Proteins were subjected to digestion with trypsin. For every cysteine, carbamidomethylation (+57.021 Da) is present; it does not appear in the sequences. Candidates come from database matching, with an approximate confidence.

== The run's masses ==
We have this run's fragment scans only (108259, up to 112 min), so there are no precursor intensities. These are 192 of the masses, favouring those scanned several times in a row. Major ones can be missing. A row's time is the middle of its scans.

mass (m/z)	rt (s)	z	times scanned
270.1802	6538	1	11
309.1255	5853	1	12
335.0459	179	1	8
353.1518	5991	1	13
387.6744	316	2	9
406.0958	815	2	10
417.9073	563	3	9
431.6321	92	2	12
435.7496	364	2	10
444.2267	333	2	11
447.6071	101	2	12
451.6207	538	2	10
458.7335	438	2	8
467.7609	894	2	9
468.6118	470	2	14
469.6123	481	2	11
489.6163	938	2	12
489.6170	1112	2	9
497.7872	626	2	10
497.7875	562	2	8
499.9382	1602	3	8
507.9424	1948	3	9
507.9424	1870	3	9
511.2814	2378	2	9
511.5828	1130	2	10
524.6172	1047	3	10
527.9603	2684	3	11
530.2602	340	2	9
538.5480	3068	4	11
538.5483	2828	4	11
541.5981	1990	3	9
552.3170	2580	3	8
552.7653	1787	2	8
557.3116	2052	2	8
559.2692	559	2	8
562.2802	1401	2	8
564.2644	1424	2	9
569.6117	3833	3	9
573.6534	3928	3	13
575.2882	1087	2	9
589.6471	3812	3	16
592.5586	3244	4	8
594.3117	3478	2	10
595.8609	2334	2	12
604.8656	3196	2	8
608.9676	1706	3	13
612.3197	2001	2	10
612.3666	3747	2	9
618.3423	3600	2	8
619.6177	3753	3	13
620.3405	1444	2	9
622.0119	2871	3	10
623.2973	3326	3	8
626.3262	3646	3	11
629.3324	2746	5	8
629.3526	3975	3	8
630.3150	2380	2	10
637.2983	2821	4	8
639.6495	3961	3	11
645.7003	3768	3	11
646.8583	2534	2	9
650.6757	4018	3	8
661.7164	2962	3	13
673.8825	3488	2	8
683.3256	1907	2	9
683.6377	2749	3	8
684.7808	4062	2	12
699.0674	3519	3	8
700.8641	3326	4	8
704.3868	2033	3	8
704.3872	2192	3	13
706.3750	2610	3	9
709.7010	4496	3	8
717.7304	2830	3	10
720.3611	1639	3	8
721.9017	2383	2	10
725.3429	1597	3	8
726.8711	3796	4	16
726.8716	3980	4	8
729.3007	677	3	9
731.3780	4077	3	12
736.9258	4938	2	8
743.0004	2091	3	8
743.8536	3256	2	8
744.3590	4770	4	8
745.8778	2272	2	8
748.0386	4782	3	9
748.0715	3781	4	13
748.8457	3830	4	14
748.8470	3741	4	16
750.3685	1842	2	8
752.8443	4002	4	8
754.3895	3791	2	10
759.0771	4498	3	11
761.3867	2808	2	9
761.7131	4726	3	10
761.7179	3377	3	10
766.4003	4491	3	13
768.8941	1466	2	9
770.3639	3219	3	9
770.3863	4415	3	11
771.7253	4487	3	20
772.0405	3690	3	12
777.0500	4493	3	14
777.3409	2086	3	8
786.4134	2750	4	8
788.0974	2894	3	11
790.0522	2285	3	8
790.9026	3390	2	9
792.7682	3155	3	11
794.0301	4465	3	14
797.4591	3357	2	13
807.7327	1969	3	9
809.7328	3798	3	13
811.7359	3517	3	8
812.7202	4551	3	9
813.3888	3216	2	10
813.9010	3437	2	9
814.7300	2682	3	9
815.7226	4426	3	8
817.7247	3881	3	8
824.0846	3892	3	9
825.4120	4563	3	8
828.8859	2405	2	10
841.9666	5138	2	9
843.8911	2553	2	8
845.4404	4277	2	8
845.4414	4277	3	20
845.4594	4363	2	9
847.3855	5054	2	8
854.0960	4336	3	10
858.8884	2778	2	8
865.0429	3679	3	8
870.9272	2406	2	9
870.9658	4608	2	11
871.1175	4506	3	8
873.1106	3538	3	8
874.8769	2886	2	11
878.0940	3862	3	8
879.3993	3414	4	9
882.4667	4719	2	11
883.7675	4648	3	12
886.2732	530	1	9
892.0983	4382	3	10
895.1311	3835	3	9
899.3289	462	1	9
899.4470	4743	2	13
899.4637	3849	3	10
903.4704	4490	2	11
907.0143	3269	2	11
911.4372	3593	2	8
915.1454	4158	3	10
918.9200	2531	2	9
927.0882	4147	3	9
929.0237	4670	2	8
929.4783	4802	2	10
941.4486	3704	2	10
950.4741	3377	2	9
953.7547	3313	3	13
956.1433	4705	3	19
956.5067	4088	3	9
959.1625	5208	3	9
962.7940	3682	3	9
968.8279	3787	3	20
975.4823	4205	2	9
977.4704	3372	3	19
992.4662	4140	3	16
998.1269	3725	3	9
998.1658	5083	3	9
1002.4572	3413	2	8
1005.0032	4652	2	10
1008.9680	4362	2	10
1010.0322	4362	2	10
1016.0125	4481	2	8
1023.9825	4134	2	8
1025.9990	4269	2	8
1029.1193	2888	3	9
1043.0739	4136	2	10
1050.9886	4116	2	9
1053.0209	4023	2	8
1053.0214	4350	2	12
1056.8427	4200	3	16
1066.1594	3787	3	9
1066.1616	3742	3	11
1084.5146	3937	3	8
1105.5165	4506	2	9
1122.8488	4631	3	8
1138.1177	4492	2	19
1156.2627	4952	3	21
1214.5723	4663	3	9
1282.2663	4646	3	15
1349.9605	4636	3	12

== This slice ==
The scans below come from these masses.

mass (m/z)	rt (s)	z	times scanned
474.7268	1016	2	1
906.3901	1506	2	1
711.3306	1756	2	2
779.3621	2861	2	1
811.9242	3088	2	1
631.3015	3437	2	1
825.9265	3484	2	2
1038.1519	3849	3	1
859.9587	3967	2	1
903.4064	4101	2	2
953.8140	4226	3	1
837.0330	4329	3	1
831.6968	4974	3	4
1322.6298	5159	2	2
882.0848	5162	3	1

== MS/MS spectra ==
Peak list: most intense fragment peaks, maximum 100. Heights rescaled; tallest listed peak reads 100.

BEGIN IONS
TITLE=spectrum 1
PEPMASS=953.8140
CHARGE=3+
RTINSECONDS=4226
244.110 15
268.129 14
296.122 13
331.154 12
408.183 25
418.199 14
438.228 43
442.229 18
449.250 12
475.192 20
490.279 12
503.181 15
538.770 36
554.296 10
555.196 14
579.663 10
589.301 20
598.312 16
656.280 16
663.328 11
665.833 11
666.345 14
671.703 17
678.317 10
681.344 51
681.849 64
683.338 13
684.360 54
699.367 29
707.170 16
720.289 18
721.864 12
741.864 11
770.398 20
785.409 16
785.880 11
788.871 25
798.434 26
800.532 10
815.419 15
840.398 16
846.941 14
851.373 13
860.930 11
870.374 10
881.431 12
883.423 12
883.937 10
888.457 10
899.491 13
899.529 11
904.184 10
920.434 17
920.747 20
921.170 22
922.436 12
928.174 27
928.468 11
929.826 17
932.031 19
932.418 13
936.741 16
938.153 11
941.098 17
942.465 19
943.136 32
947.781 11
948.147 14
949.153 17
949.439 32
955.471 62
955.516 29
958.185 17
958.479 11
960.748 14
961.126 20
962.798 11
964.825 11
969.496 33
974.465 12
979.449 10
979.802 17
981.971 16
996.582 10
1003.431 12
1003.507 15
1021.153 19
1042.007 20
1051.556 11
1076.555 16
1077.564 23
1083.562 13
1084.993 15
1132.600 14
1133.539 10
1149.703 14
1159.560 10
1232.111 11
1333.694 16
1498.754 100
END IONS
Marked peaks: 438.228: y3+ +YQK, 666.345: y5+ +EV, 1076.555: y9+, 589.301: y10++ +T, 681.344: y12++ +PS, 981.971: y18++, 442.229: b4+, 598.312: b6+ +GV, 699.367: b7+ +T, 798.434: b8+ +V, 996.582: b10+ +VV, 1498.754: b15+, 948.147: parent-NH3+++, 681.849: y12++ iso1
Suggested sequence: LVDNGVTVVVEGANMPSTPEAIEVYQK
Assignment confidence: strong
Runners-up: n/a

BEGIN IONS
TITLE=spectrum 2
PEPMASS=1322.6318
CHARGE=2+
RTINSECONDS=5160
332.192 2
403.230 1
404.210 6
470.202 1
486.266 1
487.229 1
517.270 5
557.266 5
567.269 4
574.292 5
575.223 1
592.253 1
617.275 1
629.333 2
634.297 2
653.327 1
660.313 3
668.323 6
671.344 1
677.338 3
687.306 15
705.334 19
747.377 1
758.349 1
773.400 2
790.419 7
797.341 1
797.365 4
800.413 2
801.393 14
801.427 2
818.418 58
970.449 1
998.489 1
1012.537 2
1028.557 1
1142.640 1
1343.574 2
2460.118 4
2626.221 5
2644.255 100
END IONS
Marked peaks: 404.210: y4+, 567.269: y5+ +Y, 668.323: y6+ +T, 797.365: y7+ +E, 1343.574: y12+, 970.449: y17++, 2460.118: y22+, 332.192: b3+ +AIF, 403.230: b4+ +A, 517.270: b5+ +N, 574.292: b6+ +G, 705.334: b7+ +M, 818.418: b8+ +I, 1028.557: b10+ +PI, 557.266: b6-NH3+, 800.413: b8-H2O+, 801.393: b8-NH3+, 677.338: a7+, 790.419: a8+
Suggested sequence: AIFANGMIPIICCGESLETYEAGK
Assignment confidence: strong
Runners-up: n/a

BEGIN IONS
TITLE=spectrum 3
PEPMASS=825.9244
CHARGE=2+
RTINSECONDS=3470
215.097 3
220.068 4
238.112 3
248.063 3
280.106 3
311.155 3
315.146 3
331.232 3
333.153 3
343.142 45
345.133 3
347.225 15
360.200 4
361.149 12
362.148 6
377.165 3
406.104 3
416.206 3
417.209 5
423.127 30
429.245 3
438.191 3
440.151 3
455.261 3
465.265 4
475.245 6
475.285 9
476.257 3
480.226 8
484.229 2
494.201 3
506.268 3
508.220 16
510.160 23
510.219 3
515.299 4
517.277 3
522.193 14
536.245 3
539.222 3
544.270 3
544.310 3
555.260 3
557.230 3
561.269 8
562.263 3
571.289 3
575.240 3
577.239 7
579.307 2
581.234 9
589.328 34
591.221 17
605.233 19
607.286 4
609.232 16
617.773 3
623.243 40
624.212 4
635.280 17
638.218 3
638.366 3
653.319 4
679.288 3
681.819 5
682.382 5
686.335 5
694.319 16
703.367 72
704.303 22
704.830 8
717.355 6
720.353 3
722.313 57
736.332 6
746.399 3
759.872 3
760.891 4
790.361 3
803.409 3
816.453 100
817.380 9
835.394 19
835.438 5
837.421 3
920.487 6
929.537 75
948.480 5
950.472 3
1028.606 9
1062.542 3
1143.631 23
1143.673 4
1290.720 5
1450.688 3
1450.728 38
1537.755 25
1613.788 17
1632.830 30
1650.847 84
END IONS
Marked peaks: 347.225: y3+ +VTK, 475.285: y4+ +Q, 589.328: y5+ +N, 703.367: y6+ +N, 816.453: y7+ +L, 929.537: y8+ +I, 465.265: y8++, 1028.606: y9+ +V, 1143.631: y10+ +D, 1450.728: y12+ +CF, 1537.755: y13+ +S, 361.149: b3+ +ISC, 508.220: b4+ +F, 623.243: b5+ +D, 722.313: b6+ +V, 835.394: b7+ +I, 948.480: b8+ +L, 686.335: y6-NH3+, 717.355: y12-NH3++, 343.142: b3-H2O+, 605.233: b5-H2O+, 704.303: b6-H2O+, 817.380: b7-H2O+, 333.153: a3+, 480.226: a4+, 694.319: a6+, 920.487: a8+, 1650.847: parent+, 455.261: int ILNN, 510.160: int SCFD
Suggested sequence: ISCFDVILNNQVTK
Assignment confidence: very strong
Runners-up: n/a

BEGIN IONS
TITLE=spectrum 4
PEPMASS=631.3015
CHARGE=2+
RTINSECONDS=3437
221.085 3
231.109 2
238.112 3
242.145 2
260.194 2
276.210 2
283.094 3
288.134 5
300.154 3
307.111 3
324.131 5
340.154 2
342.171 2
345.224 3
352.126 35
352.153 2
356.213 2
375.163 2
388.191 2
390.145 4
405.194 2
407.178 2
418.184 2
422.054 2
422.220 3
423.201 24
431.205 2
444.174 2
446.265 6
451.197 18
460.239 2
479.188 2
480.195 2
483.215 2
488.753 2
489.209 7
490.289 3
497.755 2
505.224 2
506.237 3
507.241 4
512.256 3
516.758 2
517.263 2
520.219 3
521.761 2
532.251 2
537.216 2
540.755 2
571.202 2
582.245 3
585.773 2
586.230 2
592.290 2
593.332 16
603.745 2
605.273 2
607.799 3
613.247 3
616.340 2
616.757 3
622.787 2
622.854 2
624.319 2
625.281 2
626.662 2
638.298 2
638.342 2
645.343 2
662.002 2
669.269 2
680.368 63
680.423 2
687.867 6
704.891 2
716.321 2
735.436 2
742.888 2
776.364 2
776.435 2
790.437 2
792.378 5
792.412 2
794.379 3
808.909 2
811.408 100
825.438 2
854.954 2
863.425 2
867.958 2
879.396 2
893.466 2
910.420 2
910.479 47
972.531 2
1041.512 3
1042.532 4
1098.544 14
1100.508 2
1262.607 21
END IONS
Marked peaks: 345.224: y3+ +GIR, 446.265: y4+ +T, 593.332: y5+ +F, 680.368: y6+ +S, 811.408: y7+ +M, 910.479: y8+ +V, 1041.512: y9+ +M, 1098.544: y10+ +G, 352.126: b3+ +YGM, 451.197: b4+ +V, 582.245: b5+ +M, 669.269: b6+ +S, 794.379: y7-NH3+, 893.466: y8-NH3+, 512.256: y9-H2O++, 324.131: a3+, 423.201: a4+, 622.787: parent-NH3++, 288.134: int GMV
Suggested sequence: YGMVMSFTGIR
Assignment confidence: very strong
Runners-up: n/a

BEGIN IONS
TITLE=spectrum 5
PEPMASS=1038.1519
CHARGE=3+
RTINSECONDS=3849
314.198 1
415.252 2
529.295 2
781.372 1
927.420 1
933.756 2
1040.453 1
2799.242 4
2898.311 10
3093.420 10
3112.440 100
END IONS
Marked peaks: 781.372: y13++, 927.420: y15++ +YE, 2799.242: y24+, 933.756: y24+++, 2898.311: y25+ +V, 415.252: b4+, 529.295: b5+ +N, 3112.440: parent+
Suggested sequence: TIVTNGDQTDTIYEGMDHQLTFEQSLR
Assignment confidence: weak
Runners-up: n/a

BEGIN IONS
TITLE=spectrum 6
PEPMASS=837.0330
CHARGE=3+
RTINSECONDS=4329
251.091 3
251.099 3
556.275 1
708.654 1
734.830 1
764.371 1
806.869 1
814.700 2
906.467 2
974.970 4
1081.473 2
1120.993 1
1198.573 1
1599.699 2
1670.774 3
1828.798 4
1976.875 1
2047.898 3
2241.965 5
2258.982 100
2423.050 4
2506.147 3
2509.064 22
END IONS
Marked peaks: 806.869: y13++, 1828.798: y15+ +TD, 1081.473: y18++ +DAF, 2258.982: y19+ +P, 251.099: b2+ +SY, 2241.965: y19-NH3+, 1120.993: y19-H2O++, 2509.064: parent+
Suggested sequence: SYPDAFTDLKDM(ox)DINWDDFGK
Assignment confidence: weak
Runners-up: n/a

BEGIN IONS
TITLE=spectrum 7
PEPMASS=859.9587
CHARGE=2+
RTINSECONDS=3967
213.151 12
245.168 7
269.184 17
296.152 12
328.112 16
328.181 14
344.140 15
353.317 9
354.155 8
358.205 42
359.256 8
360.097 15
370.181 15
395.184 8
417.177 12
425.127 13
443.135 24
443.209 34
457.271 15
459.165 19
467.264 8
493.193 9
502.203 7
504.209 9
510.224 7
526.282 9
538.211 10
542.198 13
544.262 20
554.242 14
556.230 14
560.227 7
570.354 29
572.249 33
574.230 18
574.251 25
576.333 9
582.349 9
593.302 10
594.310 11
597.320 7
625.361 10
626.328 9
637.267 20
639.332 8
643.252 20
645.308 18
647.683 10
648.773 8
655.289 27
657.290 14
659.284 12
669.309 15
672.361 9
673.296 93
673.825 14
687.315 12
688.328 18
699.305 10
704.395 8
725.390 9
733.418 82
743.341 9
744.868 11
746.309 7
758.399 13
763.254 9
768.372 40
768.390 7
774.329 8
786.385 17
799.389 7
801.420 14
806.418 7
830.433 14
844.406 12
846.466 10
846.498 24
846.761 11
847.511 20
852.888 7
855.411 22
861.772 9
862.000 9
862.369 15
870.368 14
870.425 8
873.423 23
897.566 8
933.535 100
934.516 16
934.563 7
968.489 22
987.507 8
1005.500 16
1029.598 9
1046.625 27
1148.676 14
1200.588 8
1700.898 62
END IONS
Marked peaks: 358.205: y3+ +NPK, 457.271: y4+ +V, 570.354: y5+ +L, 733.418: y6+ +Y, 846.498: y7+ +I, 933.535: y8+ +S, 467.264: y8++, 1046.625: y9+ +I, 328.181: b3+ +VID, 443.209: b4+ +D, 572.249: b5+ +E, 673.296: b6+ +T, 786.385: b7+ +I, 873.423: b8+ +S, 1029.598: y9-NH3+, 744.868: y13-H2O++, 801.420: y14-H2O++, 554.242: b5-H2O+, 655.289: b6-H2O+, 768.372: b7-H2O+, 855.411: b8-H2O+, 968.489: b9-H2O+, 344.140: int IDD
Suggested sequence: VIDDETISIYLVNPK
Assignment confidence: very strong
Runners-up: n/a

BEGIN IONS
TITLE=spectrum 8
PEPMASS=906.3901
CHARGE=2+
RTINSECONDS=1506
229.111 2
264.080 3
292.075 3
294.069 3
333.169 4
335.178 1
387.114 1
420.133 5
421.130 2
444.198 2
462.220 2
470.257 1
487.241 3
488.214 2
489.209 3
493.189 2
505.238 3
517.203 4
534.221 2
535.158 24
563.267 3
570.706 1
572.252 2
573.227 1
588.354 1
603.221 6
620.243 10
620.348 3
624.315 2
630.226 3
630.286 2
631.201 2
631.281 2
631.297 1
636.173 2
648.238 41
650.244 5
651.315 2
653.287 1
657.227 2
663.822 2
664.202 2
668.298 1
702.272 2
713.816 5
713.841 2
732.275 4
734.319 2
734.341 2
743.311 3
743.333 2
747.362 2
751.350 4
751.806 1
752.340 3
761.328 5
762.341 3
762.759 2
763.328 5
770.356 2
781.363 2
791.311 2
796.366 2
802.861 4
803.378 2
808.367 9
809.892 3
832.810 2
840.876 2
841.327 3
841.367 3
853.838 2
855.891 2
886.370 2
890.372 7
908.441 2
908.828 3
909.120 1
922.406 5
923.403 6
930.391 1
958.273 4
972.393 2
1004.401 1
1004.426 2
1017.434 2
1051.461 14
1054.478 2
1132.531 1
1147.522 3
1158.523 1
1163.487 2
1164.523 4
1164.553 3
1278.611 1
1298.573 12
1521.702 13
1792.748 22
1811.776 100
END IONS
Marked peaks: 462.220: y4+, 563.267: y5+ +T, 751.350: y7+ +TS, 808.367: y8+ +G, 922.406: y9+ +N, 1051.461: y10+ +E, 1164.523: y11+ +L, 840.876: y15++, 292.075: b2+ +MC, 420.133: b3+ +Q, 535.158: b4+ +D, 648.238: b5+ +I, 761.328: b6+ +L, 890.372: b7+ +E, 1004.426: b8+ +N, 734.319: y7-NH3+, 1147.522: y11-NH3+, 752.340: y14-NH3++, 630.226: b5-H2O+, 743.311: b6-H2O+, 264.080: a2+, 1811.776: parent+, 470.257: int QDIL, 517.203: int CQDI
Suggested sequence: MCQDILENGTSTEGEK
Assignment confidence: very strong
Runners-up: n/a

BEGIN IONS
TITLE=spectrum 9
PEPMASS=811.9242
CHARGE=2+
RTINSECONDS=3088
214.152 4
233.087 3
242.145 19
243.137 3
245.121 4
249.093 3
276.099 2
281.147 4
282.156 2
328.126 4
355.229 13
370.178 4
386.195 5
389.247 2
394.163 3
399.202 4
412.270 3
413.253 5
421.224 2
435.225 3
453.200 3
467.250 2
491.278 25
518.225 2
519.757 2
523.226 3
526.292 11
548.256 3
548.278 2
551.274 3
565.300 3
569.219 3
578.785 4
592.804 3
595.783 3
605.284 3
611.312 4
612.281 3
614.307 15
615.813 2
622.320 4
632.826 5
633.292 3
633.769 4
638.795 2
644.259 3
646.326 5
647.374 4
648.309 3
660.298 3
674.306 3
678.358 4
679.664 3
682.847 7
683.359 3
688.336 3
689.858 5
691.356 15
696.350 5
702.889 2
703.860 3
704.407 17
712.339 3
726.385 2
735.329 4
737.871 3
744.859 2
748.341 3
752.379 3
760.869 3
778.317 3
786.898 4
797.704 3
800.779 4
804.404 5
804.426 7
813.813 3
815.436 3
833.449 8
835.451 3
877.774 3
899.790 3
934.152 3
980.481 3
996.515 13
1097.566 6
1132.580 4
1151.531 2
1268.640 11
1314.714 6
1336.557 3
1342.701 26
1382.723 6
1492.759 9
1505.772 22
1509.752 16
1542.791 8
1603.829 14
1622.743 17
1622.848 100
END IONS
Marked peaks: 281.147: y2+ +YV, 491.278: y4+ +PI, 704.407: y6+ +GR, 833.449: y7+ +E, 996.515: y8+ +Y, 1097.566: y9+ +T, 1268.640: y11+ +GN, 691.356: y12++ +I, 1509.752: y13+ +Q, 355.229: b3+ +IQI, 526.292: b5+ +GN, 1132.580: b10+, 1342.701: b12+ +PI, 1505.772: b13+ +Y, 815.436: y7-H2O+, 682.847: y12-NH3++, 1492.759: y13-NH3+, 214.152: a2+, 1314.714: a12+, 1622.848: parent+
Suggested sequence: IQIGNTYEGRPIYV
Assignment confidence: very strong
Runners-up: n/a

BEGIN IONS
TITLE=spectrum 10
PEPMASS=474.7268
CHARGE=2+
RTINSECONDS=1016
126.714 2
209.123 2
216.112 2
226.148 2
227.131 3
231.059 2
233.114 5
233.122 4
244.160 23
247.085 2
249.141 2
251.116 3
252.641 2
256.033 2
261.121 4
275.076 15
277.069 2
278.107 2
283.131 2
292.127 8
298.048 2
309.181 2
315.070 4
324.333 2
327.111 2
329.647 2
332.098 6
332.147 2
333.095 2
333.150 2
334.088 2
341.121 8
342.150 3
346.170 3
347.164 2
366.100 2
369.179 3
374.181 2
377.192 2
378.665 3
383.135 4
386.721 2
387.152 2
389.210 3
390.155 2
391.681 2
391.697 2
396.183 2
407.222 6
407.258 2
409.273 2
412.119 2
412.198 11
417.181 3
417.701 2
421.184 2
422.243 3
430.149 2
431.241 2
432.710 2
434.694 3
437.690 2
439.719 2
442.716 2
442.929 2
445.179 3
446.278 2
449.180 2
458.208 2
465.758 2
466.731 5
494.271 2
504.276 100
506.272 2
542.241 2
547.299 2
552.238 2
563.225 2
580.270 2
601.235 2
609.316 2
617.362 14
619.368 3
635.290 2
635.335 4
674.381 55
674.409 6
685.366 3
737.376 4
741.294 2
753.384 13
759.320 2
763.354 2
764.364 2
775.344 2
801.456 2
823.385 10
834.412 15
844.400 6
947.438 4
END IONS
Marked peaks: 244.160: y2+ +PK, 407.222: y3+ +Y, 504.276: y4+ +P, 252.641: y4++, 617.362: y5+ +I, 309.181: y5++, 674.381: y6+ +G, 834.412: y7+ +C, 417.701: y7++, 275.076: b2+ +NC, 332.098: b3+ +G, 445.179: b4+ +I, 542.241: b5+ +P, 315.070: b3-NH3+, 247.085: a2+, 261.121: int PY
Suggested sequence: NCGIPYPK
Assignment confidence: very strong
Runners-up: n/a

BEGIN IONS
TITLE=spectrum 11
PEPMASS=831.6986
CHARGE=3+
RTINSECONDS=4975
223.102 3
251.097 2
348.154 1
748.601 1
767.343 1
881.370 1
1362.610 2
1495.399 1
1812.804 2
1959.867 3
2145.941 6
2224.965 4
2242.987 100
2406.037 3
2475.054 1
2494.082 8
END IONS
Marked peaks: 767.343: y6+, 881.370: y7+ +N, 1812.804: y15+, 1959.867: y16+ +F, 2145.941: y18+ +DA, 2242.987: y19+ +P, 2406.037: y20+ +Y, 348.154: b3+ +SYP, 2224.965: y19-H2O+
Suggested sequence: SYPDAFTDLKDMDINWDDFGK
Assignment confidence: strong
Runners-up: n/a

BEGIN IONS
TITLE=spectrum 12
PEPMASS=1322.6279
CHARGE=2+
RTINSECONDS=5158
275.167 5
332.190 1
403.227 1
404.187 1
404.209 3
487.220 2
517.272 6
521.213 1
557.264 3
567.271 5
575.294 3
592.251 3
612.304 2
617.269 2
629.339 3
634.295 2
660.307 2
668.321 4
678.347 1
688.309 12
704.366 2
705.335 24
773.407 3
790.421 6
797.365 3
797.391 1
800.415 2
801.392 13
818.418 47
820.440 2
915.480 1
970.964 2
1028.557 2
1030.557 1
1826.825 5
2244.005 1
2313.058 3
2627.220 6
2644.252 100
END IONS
The same precursor as scan 2 and at about the same time. Shared peaks include scan 2's b5+, b7+, b8+, b10+, y4+, y5+, y6+ and y7+.
Marked peaks: 275.167: y3+ +AGK, 404.209: y4+ +E, 567.271: y5+ +Y, 668.321: y6+ +T, 797.365: y7+ +E, 1826.825: y16+, 2313.058: y21+, 332.190: b3+ +AIF, 403.227: b4+ +A, 517.272: b5+ +N, 705.335: b7+ +GM, 818.418: b8+ +I, 915.480: b9+ +P, 1028.557: b10+ +I, 557.264: b6-NH3+, 688.309: b7-NH3+, 800.415: b8-H2O+, 801.392: b8-NH3+, 790.421: a8+
Suggested sequence: AIFANGMIPIICCGESLETYEAGK
Assignment confidence: very strong
Runners-up: n/a

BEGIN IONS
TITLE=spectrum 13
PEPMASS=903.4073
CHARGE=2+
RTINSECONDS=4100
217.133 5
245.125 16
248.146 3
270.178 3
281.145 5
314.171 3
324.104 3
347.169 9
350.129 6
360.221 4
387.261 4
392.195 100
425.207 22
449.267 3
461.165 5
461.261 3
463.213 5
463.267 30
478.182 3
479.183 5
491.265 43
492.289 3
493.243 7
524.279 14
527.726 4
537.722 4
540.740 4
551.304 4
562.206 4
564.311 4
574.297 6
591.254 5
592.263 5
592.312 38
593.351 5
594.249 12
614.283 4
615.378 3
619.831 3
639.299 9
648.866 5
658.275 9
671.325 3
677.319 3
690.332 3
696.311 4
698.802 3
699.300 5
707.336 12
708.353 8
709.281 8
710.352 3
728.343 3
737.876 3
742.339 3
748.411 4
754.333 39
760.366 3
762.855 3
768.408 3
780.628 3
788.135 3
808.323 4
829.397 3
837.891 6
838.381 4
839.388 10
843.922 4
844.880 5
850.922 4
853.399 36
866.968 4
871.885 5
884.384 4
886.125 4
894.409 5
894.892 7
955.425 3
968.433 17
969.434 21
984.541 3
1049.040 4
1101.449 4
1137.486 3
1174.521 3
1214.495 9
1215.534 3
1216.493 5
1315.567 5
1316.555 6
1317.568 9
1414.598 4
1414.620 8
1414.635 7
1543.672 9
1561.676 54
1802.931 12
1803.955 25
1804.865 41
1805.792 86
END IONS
Marked peaks: 425.207: y3+ +SYR, 524.279: y4+ +V, 639.299: y5+ +D, 754.333: y6+ +D, 853.399: y7+ +V, 968.433: y8+ +D, 1214.495: y10+ +DM, 658.275: y11++ +T, 1414.620: y12+ +V, 1561.676: y13+ +F, 837.891: y14++ +I, 392.195: b3+ +MIF, 491.265: b4+ +V, 592.312: b5+ +T, 707.336: b6+ +D, 838.381: b7+ +M, 698.802: y12-H2O++, 699.300: y12-NH3++, 1543.672: y13-H2O+, 574.297: b5-H2O+, 894.409: parent-H2O++, 894.892: parent-NH3++, 1805.792: parent+, 461.165: int DMDV, 969.434: y8+ iso1
Suggested sequence: MIFVTDMDVDDVSYR
Assignment confidence: very strong
Runners-up: n/a

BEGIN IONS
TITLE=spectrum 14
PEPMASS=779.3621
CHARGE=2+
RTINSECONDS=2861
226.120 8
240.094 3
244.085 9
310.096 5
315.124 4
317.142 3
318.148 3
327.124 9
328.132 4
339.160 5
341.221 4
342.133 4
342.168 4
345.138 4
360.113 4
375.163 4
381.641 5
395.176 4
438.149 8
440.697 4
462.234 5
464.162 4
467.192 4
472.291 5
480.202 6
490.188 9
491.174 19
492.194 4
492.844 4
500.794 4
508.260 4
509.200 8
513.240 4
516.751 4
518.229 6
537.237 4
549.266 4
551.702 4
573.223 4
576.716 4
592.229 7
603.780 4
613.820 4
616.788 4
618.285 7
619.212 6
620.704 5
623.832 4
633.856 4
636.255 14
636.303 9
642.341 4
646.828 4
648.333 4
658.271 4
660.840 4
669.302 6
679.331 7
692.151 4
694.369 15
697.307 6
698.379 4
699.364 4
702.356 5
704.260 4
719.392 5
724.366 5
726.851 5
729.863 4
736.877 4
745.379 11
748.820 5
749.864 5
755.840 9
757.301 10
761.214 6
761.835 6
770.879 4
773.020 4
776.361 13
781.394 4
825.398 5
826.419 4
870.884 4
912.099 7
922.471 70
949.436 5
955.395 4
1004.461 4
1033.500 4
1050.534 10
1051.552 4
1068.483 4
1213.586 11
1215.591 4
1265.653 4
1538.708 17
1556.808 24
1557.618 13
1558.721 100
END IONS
Marked peaks: 694.369: y6+, 825.398: y7+ +M, 922.471: y8+ +P, 1050.534: y9+ +Q, 1213.586: y10+ +Y, 345.138: b3+ +NET, 636.255: b5+ +YQ, 1033.500: y9-NH3+, 516.751: y9-H2O++, 327.124: b3-H2O+, 490.188: b4-H2O+, 491.174: b4-NH3+, 317.142: a3+
Suggested sequence: NETYQPMTFDAIK
Assignment confidence: moderate
Runners-up: n/a

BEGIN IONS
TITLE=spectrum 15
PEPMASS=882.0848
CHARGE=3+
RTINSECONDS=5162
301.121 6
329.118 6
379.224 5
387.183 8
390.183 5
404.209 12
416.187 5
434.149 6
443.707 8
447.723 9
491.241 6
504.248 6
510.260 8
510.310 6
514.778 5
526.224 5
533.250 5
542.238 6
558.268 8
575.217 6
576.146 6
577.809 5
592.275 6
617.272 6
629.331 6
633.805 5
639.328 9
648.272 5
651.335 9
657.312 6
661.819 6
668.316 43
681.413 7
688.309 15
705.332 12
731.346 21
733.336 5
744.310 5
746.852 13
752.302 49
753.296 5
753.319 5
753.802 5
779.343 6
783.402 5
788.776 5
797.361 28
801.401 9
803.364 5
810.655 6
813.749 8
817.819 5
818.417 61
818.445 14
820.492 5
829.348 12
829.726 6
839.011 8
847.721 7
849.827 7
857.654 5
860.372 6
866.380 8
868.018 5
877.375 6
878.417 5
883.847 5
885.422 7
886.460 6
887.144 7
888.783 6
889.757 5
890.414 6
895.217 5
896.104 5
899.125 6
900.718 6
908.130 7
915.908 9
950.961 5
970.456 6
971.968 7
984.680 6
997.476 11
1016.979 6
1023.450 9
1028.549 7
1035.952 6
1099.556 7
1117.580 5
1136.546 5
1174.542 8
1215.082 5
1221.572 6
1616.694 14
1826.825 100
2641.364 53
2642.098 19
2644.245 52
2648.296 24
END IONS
Same neutral mass as scan 12, at another charge and at about the same time. Recurring here: that scan's b7+, b8+, b10+, y4+, y6+, y7+ and y16+.
Marked peaks: 404.209: y4+, 668.316: y6+ +TY, 797.361: y7+ +E, 997.476: y9+ +SL, 592.275: y11++ +GE, 752.302: y13++ +CC, 1616.694: y14+ +I, 1826.825: y16+ +PI, 970.456: y17++ +I, 705.332: b7+, 818.417: b8+ +I, 1028.549: b10+ +PI, 387.183: y4-NH3+, 779.343: y7-H2O+, 390.183: y7-H2O++, 1221.572: y22-H2O++, 688.309: b7-NH3+, 801.401: b8-NH3+, 434.149: int ICC
Suggested sequence: AIFANGMIPIICCGESLETYEAGK
Assignment confidence: strong
Runners-up: n/a

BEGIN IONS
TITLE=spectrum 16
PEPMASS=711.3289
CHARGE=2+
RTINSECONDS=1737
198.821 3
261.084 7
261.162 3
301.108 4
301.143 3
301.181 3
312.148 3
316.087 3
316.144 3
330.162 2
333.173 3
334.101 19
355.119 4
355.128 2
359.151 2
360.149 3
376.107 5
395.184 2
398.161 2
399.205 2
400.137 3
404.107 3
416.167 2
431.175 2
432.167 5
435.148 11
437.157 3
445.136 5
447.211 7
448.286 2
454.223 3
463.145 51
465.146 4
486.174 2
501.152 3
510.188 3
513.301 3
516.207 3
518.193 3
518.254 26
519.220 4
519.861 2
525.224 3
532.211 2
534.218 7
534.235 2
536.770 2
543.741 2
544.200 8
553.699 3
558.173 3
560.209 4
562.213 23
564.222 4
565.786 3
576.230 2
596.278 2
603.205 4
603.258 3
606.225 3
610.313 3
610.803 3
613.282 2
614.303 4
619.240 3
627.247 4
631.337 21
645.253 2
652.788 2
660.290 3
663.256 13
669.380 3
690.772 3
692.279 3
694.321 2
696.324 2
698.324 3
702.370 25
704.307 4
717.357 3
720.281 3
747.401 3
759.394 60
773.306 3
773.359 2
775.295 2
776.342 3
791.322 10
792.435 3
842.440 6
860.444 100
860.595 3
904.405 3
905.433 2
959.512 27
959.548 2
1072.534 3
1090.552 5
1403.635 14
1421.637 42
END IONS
Marked peaks: 333.173: y3+ +DAK, 447.211: y4+ +N, 518.254: y5+ +A, 631.337: y6+ +L, 702.370: y7+ +A, 759.394: y8+ +G, 860.444: y9+ +T, 959.512: y10+ +V, 334.101: b3+ +SDM, 463.145: b4+ +E, 562.213: b5+ +V, 663.256: b6+ +T, 720.281: b7+ +G, 791.322: b8+ +A, 904.405: b9+ +L, 316.144: y3-NH3+, 614.303: y6-NH3+, 842.440: y9-H2O+, 445.136: b4-H2O+, 544.200: b5-H2O+, 645.253: b6-H2O+, 773.306: b8-H2O+, 435.148: a4+, 534.218: a5+, 330.162: int EVT
Suggested sequence: SDMEVTGALANDAK
Assignment confidence: very strong
Runners-up: n/a

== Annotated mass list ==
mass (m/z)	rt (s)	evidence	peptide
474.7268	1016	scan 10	NCGIPYPK
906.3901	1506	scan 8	MCQDILENGTSTEGEK
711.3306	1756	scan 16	SDMEVTGALANDAK
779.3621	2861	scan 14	NETYQPMTFDAIK (uncertain)
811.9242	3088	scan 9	IQIGNTYEGRPIYV
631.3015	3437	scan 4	YGMVMSFTGIR
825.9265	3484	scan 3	ISCFDVILNNQVTK
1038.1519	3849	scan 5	TIVTNGDQTDTIYEGMDHQLTFEQSLR (uncertain)
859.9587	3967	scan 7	VIDDETISIYLVNPK
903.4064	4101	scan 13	MIFVTDMDVDDVSYR
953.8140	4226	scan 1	LVDNGVTVVVEGANMPSTPEAIEVYQK
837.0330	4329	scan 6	SYPDAFTDLKDM(ox)DINWDDFGK (uncertain)
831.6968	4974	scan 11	SYPDAFTDLKDMDINWDDFGK
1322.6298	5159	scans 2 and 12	AIFANGMIPIICCGESLETYEAGK
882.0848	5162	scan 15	AIFANGMIPIICCGESLETYEAGK